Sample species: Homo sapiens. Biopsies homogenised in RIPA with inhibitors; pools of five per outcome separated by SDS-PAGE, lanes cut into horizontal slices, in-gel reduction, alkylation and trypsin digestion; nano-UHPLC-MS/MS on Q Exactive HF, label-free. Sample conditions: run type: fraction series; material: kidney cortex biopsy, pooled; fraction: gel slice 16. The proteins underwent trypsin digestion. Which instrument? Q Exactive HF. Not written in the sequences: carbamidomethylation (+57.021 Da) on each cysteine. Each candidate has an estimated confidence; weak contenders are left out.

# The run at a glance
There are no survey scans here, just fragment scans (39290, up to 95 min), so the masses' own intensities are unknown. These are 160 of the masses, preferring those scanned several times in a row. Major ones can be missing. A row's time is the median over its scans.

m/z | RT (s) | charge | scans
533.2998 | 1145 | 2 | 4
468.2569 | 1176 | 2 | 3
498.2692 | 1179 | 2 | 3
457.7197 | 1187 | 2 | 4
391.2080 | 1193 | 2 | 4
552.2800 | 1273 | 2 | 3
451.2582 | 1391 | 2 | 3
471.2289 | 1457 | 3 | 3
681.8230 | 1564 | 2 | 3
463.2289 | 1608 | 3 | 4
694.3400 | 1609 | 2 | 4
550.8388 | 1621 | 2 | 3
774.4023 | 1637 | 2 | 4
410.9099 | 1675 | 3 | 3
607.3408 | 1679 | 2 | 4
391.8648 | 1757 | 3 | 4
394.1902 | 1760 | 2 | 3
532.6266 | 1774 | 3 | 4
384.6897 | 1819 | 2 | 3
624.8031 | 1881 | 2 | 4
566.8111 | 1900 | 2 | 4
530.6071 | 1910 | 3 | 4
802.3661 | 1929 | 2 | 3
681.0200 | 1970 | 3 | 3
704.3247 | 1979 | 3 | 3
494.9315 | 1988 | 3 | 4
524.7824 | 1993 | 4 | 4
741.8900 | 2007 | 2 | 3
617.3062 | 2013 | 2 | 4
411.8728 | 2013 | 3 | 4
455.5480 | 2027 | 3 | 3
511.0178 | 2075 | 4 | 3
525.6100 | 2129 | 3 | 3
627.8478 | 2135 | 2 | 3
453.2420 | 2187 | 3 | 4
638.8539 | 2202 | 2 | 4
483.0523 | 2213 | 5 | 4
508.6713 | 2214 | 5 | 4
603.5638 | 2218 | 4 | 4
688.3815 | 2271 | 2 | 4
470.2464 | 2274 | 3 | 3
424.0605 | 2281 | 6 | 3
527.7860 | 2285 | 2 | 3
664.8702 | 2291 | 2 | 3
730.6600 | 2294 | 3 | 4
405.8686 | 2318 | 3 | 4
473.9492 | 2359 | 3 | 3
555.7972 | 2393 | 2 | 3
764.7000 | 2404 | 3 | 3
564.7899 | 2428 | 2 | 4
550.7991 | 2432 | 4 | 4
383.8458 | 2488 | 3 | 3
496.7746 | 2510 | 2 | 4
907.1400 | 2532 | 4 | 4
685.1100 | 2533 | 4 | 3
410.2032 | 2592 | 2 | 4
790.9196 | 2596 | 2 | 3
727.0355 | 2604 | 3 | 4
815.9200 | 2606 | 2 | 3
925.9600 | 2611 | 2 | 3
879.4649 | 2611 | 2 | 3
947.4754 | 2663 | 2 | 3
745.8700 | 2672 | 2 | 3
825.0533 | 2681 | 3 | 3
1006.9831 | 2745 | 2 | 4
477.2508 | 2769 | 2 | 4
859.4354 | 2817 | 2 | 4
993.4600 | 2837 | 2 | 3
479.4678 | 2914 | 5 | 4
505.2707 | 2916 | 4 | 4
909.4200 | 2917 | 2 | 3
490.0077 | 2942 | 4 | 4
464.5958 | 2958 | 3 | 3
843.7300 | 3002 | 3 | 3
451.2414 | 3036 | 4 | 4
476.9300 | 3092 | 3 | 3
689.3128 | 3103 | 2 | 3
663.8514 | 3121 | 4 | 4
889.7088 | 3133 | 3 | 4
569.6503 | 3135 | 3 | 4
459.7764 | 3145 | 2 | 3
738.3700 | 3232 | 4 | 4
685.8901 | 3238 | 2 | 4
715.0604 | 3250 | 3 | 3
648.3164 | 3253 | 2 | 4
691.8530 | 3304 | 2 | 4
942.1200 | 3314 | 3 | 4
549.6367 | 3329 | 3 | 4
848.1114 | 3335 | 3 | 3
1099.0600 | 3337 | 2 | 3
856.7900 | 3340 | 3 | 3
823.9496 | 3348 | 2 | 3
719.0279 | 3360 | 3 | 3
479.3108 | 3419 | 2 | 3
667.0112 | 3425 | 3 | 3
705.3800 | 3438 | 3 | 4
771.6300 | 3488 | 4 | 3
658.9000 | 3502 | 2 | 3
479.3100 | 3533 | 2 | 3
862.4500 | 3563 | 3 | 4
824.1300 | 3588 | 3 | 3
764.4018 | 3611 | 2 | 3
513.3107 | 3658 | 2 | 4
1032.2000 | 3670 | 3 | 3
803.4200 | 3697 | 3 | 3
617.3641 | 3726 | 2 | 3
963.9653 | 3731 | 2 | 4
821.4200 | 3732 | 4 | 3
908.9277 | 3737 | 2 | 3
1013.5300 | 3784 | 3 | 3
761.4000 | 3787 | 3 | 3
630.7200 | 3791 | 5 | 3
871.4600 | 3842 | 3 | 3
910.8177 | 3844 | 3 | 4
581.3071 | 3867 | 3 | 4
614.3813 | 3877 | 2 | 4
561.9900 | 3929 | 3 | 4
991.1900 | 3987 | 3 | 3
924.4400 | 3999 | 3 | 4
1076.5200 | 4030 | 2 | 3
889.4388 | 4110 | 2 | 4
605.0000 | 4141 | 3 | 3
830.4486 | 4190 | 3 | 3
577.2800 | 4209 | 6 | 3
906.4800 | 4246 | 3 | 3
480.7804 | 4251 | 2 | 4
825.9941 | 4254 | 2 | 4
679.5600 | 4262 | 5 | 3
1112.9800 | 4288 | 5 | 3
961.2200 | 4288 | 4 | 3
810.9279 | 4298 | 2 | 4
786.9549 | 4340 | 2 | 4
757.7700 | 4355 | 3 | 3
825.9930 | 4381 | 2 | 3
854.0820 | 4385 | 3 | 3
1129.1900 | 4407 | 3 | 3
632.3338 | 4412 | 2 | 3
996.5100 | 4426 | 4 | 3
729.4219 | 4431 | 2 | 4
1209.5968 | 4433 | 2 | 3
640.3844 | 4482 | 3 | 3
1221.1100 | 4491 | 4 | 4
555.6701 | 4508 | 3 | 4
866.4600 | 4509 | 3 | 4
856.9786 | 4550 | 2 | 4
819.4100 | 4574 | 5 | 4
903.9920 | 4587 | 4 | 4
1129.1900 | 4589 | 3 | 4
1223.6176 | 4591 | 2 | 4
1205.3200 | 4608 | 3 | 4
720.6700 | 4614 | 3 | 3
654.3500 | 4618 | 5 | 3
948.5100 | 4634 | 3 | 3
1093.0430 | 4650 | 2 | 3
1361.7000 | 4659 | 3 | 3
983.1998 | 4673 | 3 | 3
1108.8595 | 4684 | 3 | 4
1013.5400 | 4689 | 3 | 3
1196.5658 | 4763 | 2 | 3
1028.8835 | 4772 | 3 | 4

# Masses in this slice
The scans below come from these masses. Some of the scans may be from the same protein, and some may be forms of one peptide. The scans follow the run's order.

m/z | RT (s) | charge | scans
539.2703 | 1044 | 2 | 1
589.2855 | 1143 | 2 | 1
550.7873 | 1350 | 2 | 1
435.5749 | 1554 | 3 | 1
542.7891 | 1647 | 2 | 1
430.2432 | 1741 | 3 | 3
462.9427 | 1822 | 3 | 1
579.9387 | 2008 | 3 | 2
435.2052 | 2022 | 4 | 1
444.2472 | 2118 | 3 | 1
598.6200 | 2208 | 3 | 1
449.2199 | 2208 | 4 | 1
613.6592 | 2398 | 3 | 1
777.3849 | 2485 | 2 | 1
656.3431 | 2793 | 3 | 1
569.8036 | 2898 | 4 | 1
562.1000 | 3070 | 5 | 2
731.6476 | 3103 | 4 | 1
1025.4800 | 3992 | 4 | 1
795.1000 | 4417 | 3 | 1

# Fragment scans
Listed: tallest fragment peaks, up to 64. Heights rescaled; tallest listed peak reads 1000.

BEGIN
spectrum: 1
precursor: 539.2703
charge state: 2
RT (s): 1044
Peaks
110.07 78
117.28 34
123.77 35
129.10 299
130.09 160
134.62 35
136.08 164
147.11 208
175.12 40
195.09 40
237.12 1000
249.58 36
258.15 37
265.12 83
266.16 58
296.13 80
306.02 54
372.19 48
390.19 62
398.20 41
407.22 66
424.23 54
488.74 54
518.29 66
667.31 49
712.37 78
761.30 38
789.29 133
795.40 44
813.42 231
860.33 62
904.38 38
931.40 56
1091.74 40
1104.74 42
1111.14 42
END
Putative IDs:
1. TYTGHKNEK - 0.99
Protein: WD repeat-containing protein 5 (WDR5, P61964) (or a close relative)
Matched peaks: {"237.12": "a2", "129.10": "y1-H2O", "813.42": "y7", "147.11": "y1", "136.08": "imm Y", "130.09": "y1-NH3", "265.12": "b2", "296.13": "int. TGH", "110.07": "imm H", "712.37": "y6", "407.22": "y7++", "518.29": "y4", "390.19": "y3", "266.16": "int. HK", "424.23": "int. TGHK", "488.74": "y8++", "372.19": "y3-H2O", "795.40": "y7-H2O", "398.20": "y7-H2O++", "195.09": "int. GH", "258.15": "y2-H2O"}

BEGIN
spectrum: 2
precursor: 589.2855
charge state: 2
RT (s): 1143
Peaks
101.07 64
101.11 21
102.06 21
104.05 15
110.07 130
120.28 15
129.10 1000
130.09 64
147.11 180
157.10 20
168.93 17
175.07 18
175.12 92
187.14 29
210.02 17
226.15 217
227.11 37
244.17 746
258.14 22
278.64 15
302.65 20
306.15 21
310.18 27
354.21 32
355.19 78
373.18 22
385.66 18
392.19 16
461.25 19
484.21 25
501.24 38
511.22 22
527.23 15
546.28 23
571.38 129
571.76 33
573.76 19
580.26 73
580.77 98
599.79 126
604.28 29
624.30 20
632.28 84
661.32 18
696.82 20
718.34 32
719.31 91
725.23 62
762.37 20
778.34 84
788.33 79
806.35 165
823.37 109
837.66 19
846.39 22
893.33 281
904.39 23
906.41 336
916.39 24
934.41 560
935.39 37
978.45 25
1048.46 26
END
Putative IDs:
1. SREQMSSQPK - 0.99
Protein: Anamorsin (CIAPIN1, Q6FI81)
Matched peaks: {"129.10": "y1-H2O", "244.17": "y2", "934.41": "b8", "906.41": "a8", "226.15": "y2-H2O", "147.11": "y1", "806.35": "b7", "580.77": "p-NH3++", "719.31": "b6", "632.28": "b5", "788.33": "b7-H2O", "355.19": "y3-NH3", "101.07": "imm Q", "130.09": "y1-NH3", "501.24": "b4", "227.11": "b2-NH3", "354.21": "y3-H2O", "604.28": "a5", "484.21": "b4-NH3", "916.39": "b8-H2O", "546.28": "y5", "373.18": "b3", "102.06": "imm E", "101.11": "imm K", "175.07": "int. SS", "104.05": "imm M"}

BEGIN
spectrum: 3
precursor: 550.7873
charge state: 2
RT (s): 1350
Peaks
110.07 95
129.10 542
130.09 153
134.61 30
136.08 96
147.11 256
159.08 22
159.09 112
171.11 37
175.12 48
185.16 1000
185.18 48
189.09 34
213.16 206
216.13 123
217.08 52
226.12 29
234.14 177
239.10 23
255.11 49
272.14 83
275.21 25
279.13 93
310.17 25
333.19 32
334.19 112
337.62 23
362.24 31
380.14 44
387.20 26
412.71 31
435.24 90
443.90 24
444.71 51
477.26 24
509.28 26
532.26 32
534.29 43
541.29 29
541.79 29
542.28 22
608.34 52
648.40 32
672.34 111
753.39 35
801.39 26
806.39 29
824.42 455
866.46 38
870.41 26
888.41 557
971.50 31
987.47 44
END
Putative IDs:
1. LVSEYM[Oxidation]SKK - 0.99
Protein: Alcohol dehydrogenase class-3 (ADH5, P11766)
Matched peaks: {"185.16": "a2", "888.41": "y7", "129.10": "y1-H2O", "824.42": "y7-CH4SO", "147.11": "y1", "213.16": "b2", "130.09": "y1-NH3", "216.13": "int. SK", "672.34": "y5", "136.08": "imm Y", "608.34": "y5-CH4SO", "217.08": "int. SE", "444.71": "y7++", "987.47": "y8", "380.14": "int. SEY", "189.09": "int. SE-CO", "412.71": "y7-CH4SO++", "362.24": "y3", "870.41": "y7-H2O", "801.39": "y6", "509.28": "y4", "275.21": "y2", "542.28": "p-NH3++"}

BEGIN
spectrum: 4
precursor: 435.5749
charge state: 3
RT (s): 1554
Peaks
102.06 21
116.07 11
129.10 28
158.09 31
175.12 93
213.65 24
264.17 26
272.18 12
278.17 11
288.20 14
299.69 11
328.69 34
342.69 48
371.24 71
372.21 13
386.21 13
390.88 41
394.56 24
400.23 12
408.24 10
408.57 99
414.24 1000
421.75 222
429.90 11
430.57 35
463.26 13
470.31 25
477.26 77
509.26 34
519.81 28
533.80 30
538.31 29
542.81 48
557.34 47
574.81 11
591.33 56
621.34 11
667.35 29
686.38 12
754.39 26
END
Putative IDs:
1. ILDRWSVM[Oxidation]IR - 0.90
Protein: Diacylglycerol kinase kappa (DGKK, Q5KSL6)
Matched peaks: {"414.24": "p-CH4SO+++", "175.12": "y1", "371.24": "y3-CH4SO", "342.69": "b5++", "557.34": "y5-CH4SO", "509.26": "b8++", "158.09": "y1-NH3", "667.35": "b5-NH3", "754.39": "b6-NH3", "470.31": "y4-CH4SO", "288.20": "y2", "386.21": "b6++", "429.90": "p-NH3+++", "621.34": "y5"}

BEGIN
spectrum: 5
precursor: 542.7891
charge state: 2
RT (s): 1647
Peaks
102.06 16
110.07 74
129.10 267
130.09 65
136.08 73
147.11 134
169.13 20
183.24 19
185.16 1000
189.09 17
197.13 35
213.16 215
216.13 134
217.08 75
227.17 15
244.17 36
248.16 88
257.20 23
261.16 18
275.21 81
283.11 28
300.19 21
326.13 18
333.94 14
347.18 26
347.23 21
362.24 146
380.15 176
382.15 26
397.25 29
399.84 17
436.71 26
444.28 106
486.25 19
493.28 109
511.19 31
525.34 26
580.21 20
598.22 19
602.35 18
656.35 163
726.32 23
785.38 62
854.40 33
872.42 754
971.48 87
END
Relative to scan 3, this peptide measures about 16.00 Da lighter. Shared peaks include scan 3's b2, y1, y2 and y3. Shifted by that mass, divided by the ion's charge: that scan's y4 to 493.28, y5 to 656.35, y6 to 785.38, y7 to 872.42, y7++ to 436.71.
Putative IDs:
1. LVSEYMSKK - 0.99
Protein: Alcohol dehydrogenase class-3 (ADH5, P11766)
Matched peaks: {"185.16": "a2", "872.42": "y7", "129.10": "y1-H2O", "213.16": "b2", "380.15": "int. SEY", "656.35": "y5", "362.24": "y3", "216.13": "int. SK", "147.11": "y1", "493.28": "y4", "971.48": "y8", "275.21": "y2", "217.08": "int. SE", "136.08": "imm Y", "130.09": "y1-NH3", "785.38": "y6", "854.40": "y7-H2O", "511.19": "int. SEYM", "436.71": "y7++", "347.18": "int. MSK", "382.15": "int. YMS", "257.20": "y2-H2O", "300.19": "b3", "486.25": "y8++", "189.09": "int. SE-CO", "102.06": "imm E"}

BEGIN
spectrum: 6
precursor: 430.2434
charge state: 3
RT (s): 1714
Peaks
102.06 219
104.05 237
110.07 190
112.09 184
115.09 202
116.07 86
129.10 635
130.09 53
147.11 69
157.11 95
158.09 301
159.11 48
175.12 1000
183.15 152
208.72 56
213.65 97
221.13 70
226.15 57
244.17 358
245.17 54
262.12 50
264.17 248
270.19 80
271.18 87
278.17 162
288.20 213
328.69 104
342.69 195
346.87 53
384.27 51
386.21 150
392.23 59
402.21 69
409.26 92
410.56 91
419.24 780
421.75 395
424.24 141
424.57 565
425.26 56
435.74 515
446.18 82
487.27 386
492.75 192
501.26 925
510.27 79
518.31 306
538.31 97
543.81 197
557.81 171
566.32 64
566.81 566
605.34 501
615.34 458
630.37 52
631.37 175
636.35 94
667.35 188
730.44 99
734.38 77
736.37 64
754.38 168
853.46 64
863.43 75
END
Against scan 4, this peptide measures about 15.99 Da lighter. Shared peaks include that scan's b5++, b6++, y1 and y2. Moved by the same mass, divided by the ion's charge: that scan's b8++ to 501.26, y5 to 605.34.
Putative IDs:
1. ILDRWSVMIR - 0.95
Protein: Diacylglycerol kinase kappa (DGKK, Q5KSL6)
Matched peaks: {"175.12": "y1", "501.26": "b8++", "419.24": "y3", "424.57": "p-NH3+++", "435.74": "b7++", "605.34": "y5", "518.31": "y4", "158.09": "y1-NH3", "104.05": "imm M", "288.20": "y2", "342.69": "b5++", "492.75": "b8-NH3++", "667.35": "b5-NH3", "112.09": "imm R-NH3", "557.81": "b9++", "754.38": "b6-NH3", "386.21": "b6++", "424.24": "p-H2O+++", "157.11": "y1-H2O", "271.18": "y2-NH3", "270.19": "y2-H2O", "402.21": "y3-NH3", "853.46": "b7-NH3"}

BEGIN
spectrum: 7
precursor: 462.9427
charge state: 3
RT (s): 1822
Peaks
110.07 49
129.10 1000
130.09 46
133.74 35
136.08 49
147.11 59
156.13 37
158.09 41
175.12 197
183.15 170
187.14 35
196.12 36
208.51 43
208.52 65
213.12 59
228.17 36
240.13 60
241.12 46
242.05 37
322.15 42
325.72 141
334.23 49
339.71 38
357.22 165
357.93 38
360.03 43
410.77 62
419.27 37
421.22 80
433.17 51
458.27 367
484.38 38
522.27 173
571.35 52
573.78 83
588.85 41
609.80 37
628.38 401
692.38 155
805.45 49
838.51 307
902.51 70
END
Putative IDs:
1. KEVKPLGLTVM[Oxidation]R - 0.99
Protein: Phytanoyl-CoA dioxygenase, peroxisomal (PHYH, O14832)
Matched peaks: {"628.38": "y6-CH4SO", "458.27": "y4-CH4SO", "838.51": "y8-CH4SO", "175.12": "y1", "522.27": "y4", "357.22": "b3", "692.38": "y6", "421.22": "y3", "902.51": "y8", "240.13": "b2-H2O", "805.45": "y7", "241.12": "b2-NH3", "322.15": "y2", "158.09": "y1-NH3", "339.71": "b6-NH3++"}

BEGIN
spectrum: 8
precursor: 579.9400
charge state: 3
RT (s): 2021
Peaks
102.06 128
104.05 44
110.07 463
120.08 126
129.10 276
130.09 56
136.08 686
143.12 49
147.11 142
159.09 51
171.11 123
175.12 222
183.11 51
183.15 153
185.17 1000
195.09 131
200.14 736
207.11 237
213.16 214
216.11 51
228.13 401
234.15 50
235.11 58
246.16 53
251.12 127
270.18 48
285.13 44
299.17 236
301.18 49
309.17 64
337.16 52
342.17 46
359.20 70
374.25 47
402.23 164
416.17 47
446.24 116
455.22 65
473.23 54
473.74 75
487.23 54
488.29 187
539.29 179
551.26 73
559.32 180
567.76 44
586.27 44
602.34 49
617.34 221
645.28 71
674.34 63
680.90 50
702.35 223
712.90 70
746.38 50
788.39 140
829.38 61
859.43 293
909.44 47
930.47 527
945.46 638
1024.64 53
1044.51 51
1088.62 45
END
Putative IDs:
1. MFHGIQDYEENKAR - 0.99
Protein: Phytanoyl-CoA dioxygenase, peroxisomal (PHYH, O14832)
Matched peaks: {"136.08": "imm Y", "110.07": "imm H", "299.17": "int. GIQ", "175.12": "y1", "617.34": "y5", "488.29": "y4", "102.06": "imm E", "251.12": "a2", "120.08": "imm F", "455.22": "y7++", "309.17": "y5++", "829.38": "b7", "487.23": "y12+++", "246.16": "y2", "746.38": "y6", "416.17": "b3", "909.44": "y7", "374.25": "y3", "586.27": "b5", "104.05": "imm M", "567.76": "y9-H2O++"}

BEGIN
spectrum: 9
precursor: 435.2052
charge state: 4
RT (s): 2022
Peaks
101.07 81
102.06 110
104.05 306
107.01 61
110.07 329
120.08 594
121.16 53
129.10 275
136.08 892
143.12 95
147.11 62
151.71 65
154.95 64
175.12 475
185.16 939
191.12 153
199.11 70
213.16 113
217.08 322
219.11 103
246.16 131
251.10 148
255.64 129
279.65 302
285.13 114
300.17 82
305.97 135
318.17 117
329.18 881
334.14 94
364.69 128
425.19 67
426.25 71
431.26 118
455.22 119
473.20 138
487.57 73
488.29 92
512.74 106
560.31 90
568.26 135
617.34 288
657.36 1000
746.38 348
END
The same neutral mass as scan 8, at another charge and at about the same time. Shared peaks include that scan's y1, y2, y4, y5, y6 and y7++.
Putative IDs:
1. MFHGIQDYEENKAR - 0.99
Protein: Phytanoyl-CoA dioxygenase, peroxisomal (PHYH, O14832)
Matched peaks: {"136.08": "imm Y", "120.08": "imm F", "175.12": "y1", "746.38": "y6", "110.07": "imm H", "104.05": "imm M", "617.34": "y5", "473.20": "b4", "568.26": "y9-NH3++", "246.16": "y2", "364.69": "y6-H2O++", "455.22": "y7++", "285.13": "int. FH", "102.06": "imm E", "512.74": "y8++", "488.29": "y4", "300.17": "y5-H2O++", "101.07": "imm Q"}

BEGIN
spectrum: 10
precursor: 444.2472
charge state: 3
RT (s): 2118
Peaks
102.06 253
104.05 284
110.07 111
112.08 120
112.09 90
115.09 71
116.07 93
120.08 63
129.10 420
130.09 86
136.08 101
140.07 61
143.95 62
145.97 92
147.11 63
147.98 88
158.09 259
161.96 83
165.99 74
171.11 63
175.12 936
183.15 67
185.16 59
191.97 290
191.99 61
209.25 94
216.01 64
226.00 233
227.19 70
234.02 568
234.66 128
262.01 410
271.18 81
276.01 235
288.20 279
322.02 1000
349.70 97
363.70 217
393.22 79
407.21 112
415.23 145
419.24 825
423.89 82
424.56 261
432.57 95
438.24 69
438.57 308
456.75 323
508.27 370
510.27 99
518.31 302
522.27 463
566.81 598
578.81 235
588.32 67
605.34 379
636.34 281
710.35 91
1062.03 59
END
Compared with scan 6, this peptide measures about 42.01 Da heavier. Recurring here: that scan's y1, y2, y3, y4 and y5. Moved by the same mass, divided by the ion's charge: scan 6's b5++ to 363.70, b6++ to 407.21, b7++ to 456.75, b8++ to 522.27, b9++ to 578.81.
Putative IDs:
1. [Acetyl]-ILDRWSVMIR - 0.90
Protein: Diacylglycerol kinase kappa (DGKK, Q5KSL6)
Matched peaks: {"175.12": "y1", "419.24": "y3", "522.27": "b8++", "605.34": "y5", "456.75": "b7++", "438.57": "p-NH3+++", "518.31": "y4", "104.05": "imm M", "288.20": "y2", "158.09": "y1-NH3", "578.81": "b9++", "363.70": "b5++", "407.21": "b6++", "112.09": "imm R-NH3", "271.18": "y2-NH3", "588.32": "y9++"}

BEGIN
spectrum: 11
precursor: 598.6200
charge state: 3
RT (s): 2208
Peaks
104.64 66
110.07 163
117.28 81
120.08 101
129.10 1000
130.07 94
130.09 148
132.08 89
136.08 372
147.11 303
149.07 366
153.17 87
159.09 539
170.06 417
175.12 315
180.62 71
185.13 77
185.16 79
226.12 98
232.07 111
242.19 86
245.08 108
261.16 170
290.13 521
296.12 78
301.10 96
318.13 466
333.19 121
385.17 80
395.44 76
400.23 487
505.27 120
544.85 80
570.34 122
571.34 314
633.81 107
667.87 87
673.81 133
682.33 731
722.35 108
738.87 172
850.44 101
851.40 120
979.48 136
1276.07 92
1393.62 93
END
Putative IDs:
1. WMIPSEAKESMDKNK - 0.90
Protein: Isocitrate dehydrogenase [NAD] subunit alpha, mitochondrial (IDH3A, P50213)
Matched peaks: {"129.10": "y1-H2O", "682.33": "y12++", "159.09": "imm W", "290.13": "a2", "318.13": "b2", "147.11": "y1", "738.87": "y13++", "261.16": "y2", "130.09": "y1-NH3", "979.48": "y8", "673.81": "y12-NH3++", "851.40": "y7", "722.35": "y6", "633.81": "y11++", "385.17": "int. PSEA"}

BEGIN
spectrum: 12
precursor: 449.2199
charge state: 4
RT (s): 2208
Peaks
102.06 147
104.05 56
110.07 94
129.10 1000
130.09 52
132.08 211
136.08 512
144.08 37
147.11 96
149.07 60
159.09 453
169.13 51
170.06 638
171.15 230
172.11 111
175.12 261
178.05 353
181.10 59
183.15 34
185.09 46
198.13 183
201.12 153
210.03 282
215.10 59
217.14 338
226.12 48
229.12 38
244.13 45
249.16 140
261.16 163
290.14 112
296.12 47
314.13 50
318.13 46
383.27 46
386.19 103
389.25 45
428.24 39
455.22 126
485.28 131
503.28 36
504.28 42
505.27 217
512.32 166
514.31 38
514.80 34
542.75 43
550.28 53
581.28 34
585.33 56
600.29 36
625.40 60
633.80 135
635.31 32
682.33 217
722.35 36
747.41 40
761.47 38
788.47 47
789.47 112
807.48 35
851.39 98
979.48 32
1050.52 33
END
Same neutral mass as scan 11, in a different charge state and at about the same time. The peaks in common include that scan's b2, y1, y2, y6, y7, y8, y11++ and y12++.
Putative IDs:
1. WMIPSEAKESMDKNK - 0.99
Protein: Isocitrate dehydrogenase [NAD] subunit alpha, mitochondrial (IDH3A, P50213)
Matched peaks: {"129.10": "y1-H2O", "159.09": "imm W", "682.33": "y12++", "261.16": "y2", "102.06": "imm E", "633.80": "y11++", "455.22": "y12+++", "290.14": "a2", "851.39": "y7", "147.11": "y1", "104.05": "imm M", "130.09": "y1-NH3", "314.13": "int. PSE", "296.12": "int. PSE-H2O", "318.13": "b2", "244.13": "y2-NH3", "389.25": "y3", "504.28": "y4", "722.35": "y6", "581.28": "y10-H2O++", "1050.52": "y9", "635.31": "y5", "979.48": "y8"}

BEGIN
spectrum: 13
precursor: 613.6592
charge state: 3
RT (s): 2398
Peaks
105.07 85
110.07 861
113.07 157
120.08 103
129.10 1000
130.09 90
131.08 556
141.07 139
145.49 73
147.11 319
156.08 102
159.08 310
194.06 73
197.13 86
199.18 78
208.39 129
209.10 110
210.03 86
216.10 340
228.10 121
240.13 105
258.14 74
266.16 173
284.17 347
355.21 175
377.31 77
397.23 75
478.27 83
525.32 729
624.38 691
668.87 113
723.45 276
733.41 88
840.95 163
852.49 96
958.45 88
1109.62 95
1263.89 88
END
Putative IDs:
1. GTSQENIEKEVVGIAHK - 0.99
Protein: Phytanoyl-CoA dioxygenase, peroxisomal (PHYH, O14832)
Matched peaks: {"129.10": "y1-H2O", "110.07": "imm H", "525.32": "y5", "624.38": "y6", "131.08": "a2", "284.17": "y2", "216.10": "int. SQ", "147.11": "y1", "159.08": "b2", "723.45": "y7", "355.21": "y3", "266.16": "y2-H2O", "840.95": "y15++", "141.07": "b2-H2O", "228.10": "b3-H2O", "668.87": "y12++", "209.10": "int. AH", "240.13": "int. EK-H2O", "852.49": "y8", "1109.62": "y10", "130.09": "y1-NH3", "733.41": "y13++", "258.14": "int. EK"}

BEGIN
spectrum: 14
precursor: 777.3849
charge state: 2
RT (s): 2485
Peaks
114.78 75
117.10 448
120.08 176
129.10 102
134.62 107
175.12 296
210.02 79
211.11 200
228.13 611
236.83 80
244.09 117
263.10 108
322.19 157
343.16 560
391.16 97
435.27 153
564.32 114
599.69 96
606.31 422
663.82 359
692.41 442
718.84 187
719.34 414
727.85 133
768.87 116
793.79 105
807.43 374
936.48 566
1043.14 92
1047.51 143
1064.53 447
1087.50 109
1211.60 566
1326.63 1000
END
Putative IDs:
1. VQDFQEDKELFR - 0.99
Protein: Phytanoyl-CoA dioxygenase, peroxisomal (PHYH, O14832)
Matched peaks: {"1326.63": "y10", "228.13": "b2", "1211.60": "y9", "936.48": "y7", "343.16": "b3", "1064.53": "y8", "692.41": "y5", "606.31": "y9++", "719.34": "y11-NH3++", "807.43": "y6", "663.82": "y10++", "175.12": "y1", "211.11": "b2-NH3", "718.84": "y11-H2O++", "120.08": "imm F", "322.19": "y2", "435.27": "y3", "1047.51": "y8-NH3", "727.85": "y11++", "244.09": "int. QD", "768.87": "p-NH3++", "564.32": "y4", "263.10": "int. DF", "391.16": "int. QDF"}

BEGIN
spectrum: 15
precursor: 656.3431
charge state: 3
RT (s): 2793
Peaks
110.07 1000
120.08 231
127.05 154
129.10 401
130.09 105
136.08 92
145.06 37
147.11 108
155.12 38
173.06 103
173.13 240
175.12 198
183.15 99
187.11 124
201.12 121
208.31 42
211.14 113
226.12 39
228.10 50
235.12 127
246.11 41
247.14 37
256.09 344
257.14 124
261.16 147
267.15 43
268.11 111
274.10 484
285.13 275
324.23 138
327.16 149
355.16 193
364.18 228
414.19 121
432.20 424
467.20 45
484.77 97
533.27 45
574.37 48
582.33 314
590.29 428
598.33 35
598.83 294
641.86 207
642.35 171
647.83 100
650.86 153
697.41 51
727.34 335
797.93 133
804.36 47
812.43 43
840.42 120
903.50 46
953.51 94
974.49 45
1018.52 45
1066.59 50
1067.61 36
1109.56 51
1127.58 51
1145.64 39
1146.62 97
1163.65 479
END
Putative IDs:
1. GDTVFFHPLLIHGSGQNK - 0.99
Protein: Phytanoyl-CoA dioxygenase, peroxisomal (PHYH, O14832)
Matched peaks: {"110.07": "imm H", "274.10": "b3", "1163.65": "y11", "590.29": "y6", "432.20": "int. FFH", "129.10": "y1-H2O", "256.09": "b3-H2O", "727.34": "y7", "582.33": "y11++", "285.13": "int. FH", "173.13": "int. TV-CO", "120.08": "imm F", "364.18": "y7++", "641.86": "y12-H2O++", "355.16": "b4-H2O", "642.35": "y12-NH3++", "650.86": "y12++", "261.16": "y2", "324.23": "int. PLL", "797.93": "y14++", "235.12": "int. HP", "257.14": "int. FH-CO", "201.12": "int. TV", "840.42": "y8", "211.14": "int. PL", "147.11": "y1", "130.09": "y1-NH3", "173.06": "b2", "183.15": "int. PL-CO", "1146.62": "y11-NH3", "953.51": "y9", "1127.58": "b10", "1066.59": "y10", "574.37": "int. PLLIH", "804.36": "b7", "533.27": "y5", "246.11": "a3", "1145.64": "y11-H2O", "145.06": "a2", "247.14": "int. VF"}

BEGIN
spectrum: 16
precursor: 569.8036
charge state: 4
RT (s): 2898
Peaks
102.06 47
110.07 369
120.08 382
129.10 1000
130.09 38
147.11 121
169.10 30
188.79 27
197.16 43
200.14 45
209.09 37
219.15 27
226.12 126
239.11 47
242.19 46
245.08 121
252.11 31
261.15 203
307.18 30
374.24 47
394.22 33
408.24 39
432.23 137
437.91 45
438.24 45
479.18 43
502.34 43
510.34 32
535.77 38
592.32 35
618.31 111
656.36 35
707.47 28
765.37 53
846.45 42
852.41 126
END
Putative IDs:
1. KIKVDEFVTHNLSFDEINK - 0.90
Protein: Alcohol dehydrogenase class-3 (ADH5, P11766)
Matched peaks: {"129.10": "y1-H2O", "120.08": "imm F", "110.07": "imm H", "261.15": "y2", "852.41": "y7", "147.11": "y1", "245.08": "int. DE", "618.31": "y5", "765.37": "y6", "374.24": "y3", "239.11": "int. TH", "102.06": "imm E", "242.19": "b2", "438.24": "b11+++ 13C", "437.91": "b11+++", "479.18": "int. SFDE", "130.09": "y1-NH3", "656.36": "b11++", "252.11": "int. HN"}

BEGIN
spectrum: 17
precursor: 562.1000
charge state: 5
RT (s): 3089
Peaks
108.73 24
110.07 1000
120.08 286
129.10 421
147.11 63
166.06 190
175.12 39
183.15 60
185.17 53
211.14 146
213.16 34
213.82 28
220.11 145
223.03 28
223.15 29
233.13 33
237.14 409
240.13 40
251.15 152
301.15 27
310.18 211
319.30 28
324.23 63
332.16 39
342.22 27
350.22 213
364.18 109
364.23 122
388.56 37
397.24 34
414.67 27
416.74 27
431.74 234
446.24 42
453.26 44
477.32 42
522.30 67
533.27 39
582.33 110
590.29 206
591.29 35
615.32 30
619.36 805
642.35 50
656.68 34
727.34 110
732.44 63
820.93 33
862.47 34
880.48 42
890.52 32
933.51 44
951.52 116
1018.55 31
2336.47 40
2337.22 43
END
Putative IDs:
1. VHLVMEKGDTVFFHPLLIHGSGQNK picked at isotope +3 - 0.90
Protein: Phytanoyl-CoA dioxygenase, peroxisomal (PHYH, O14832)
Matched peaks: {"110.07": "imm H", "129.10": "y1-H2O", "237.14": "b2", "120.08": "imm F", "350.22": "b3", "590.29": "y6", "251.15": "int. HL", "211.14": "int. PL", "364.23": "int. LIH", "727.34": "y7", "582.33": "y11++", "364.18": "y7++", "324.23": "int. PLL", "147.11": "y1", "183.15": "int. PL-CO", "185.17": "int. LV-CO", "642.35": "y12-NH3++", "2337.22": "y21-H2O", "477.32": "int. LLIH", "446.24": "y4", "533.27": "y5", "388.56": "y11+++", "213.16": "int. LV", "820.93": "b14++", "223.15": "int. HL-CO"}

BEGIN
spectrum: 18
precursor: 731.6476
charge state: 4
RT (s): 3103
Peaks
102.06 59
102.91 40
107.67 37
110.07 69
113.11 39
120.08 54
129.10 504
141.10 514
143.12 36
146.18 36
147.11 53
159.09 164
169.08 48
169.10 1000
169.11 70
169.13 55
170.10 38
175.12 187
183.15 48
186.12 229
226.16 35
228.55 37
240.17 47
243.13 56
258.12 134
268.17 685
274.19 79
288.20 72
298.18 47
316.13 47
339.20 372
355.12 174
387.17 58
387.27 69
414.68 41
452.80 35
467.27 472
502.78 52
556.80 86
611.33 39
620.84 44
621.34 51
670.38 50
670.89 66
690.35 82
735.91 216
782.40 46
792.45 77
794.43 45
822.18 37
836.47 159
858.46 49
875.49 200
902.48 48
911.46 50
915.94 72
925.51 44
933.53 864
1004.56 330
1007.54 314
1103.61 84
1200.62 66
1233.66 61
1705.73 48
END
Putative IDs:
1. [Delta:H(2)C(2)]-AAVAWEAGKPLSIEEIEVAPPKAHEVR - 0.85
Protein: Alcohol dehydrogenase class-3 (ADH5, P11766)
Matched peaks: {"169.10": "b2", "933.53": "y8", "268.17": "b3", "141.10": "a2", "467.27": "y8++", "339.20": "b4", "1004.56": "y9", "186.12": "int. GK", "175.12": "y1", "159.09": "imm W", "836.47": "y7", "258.12": "int. AW", "274.19": "y2", "110.07": "imm H", "102.06": "imm E", "387.17": "int. AWE", "243.13": "int. IE", "502.78": "y9++", "902.48": "y16++", "298.18": "int. PLS", "240.17": "a3", "316.13": "int. WE", "611.33": "y5", "226.16": "int. KP"}

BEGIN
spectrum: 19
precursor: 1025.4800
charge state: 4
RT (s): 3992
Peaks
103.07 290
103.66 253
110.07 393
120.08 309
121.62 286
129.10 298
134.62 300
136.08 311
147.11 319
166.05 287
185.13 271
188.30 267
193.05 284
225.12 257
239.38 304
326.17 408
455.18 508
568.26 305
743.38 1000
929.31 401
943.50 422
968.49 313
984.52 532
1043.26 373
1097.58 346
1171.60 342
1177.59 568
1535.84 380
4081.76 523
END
Putative IDs: unidentified

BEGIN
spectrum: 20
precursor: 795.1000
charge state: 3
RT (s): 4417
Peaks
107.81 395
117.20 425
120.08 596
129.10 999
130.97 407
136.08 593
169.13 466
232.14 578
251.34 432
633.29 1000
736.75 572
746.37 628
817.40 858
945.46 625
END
Putative IDs:
1. SSPVEALKGLVDKLQALTGNEGR picked at isotope +1 - 0.60
Protein: Anamorsin (CIAPIN1, Q6FI81), if the peptide is right
Matched peaks: {"633.29": "y6", "817.40": "y8", "746.37": "y7", "945.46": "y9", "232.14": "y2", "736.75": "y21+++"}

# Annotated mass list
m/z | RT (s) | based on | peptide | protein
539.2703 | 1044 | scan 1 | TYTGHKNEK | WDR5 (or a close relative)
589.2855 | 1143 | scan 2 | SREQMSSQPK | CIAPIN1
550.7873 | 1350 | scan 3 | LVSEYM[Oxidation]SKK | ADH5
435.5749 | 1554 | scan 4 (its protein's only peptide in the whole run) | ILDRWSVM[Oxidation]IR | DGKK (rests on one peptide)
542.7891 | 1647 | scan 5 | LVSEYMSKK | ADH5
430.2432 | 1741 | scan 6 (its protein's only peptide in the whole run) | ILDRWSVMIR | DGKK (rests on one peptide)
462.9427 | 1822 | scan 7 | KEVKPLGLTVM[Oxidation]R | PHYH
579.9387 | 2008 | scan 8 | MFHGIQDYEENKAR | PHYH
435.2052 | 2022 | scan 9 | MFHGIQDYEENKAR | PHYH
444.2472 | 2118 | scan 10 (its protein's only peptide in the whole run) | [Acetyl]-ILDRWSVMIR | DGKK (rests on one peptide)
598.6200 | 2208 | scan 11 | WMIPSEAKESMDKNK | IDH3A
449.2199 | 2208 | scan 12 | WMIPSEAKESMDKNK | IDH3A
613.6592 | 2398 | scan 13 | GTSQENIEKEVVGIAHK | PHYH
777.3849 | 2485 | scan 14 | VQDFQEDKELFR | PHYH
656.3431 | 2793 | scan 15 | GDTVFFHPLLIHGSGQNK | PHYH
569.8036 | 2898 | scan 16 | KIKVDEFVTHNLSFDEINK | ADH5
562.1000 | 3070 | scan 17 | VHLVMEKGDTVFFHPLLIHGSGQNK picked at isotope +3 | PHYH
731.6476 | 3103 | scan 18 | [Delta:H(2)C(2)]-AAVAWEAGKPLSIEEIEVAPPKAHEVR | ADH5
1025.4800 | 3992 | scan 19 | no label | -
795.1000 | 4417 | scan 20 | SSPVEALKGLVDKLQALTGNEGR picked at isotope +1 (uncertain) | CIAPIN1, if the peptide is right

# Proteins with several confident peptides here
- Scans 3, 5, 16 and 18: 3 peptides of Alcohol dehydrogenase class-3 (ADH5, P11766). These scans cover residues 10-36 and 331-357 of its 374 residues.
- Scans 7, 8, 9, 13, 14, 15 and 17: 6 peptides of Phytanoyl-CoA dioxygenase, peroxisomal (PHYH, O14832). These scans cover residues 91-102, 121-132, 232-270 and 294-310 of its 338 residues.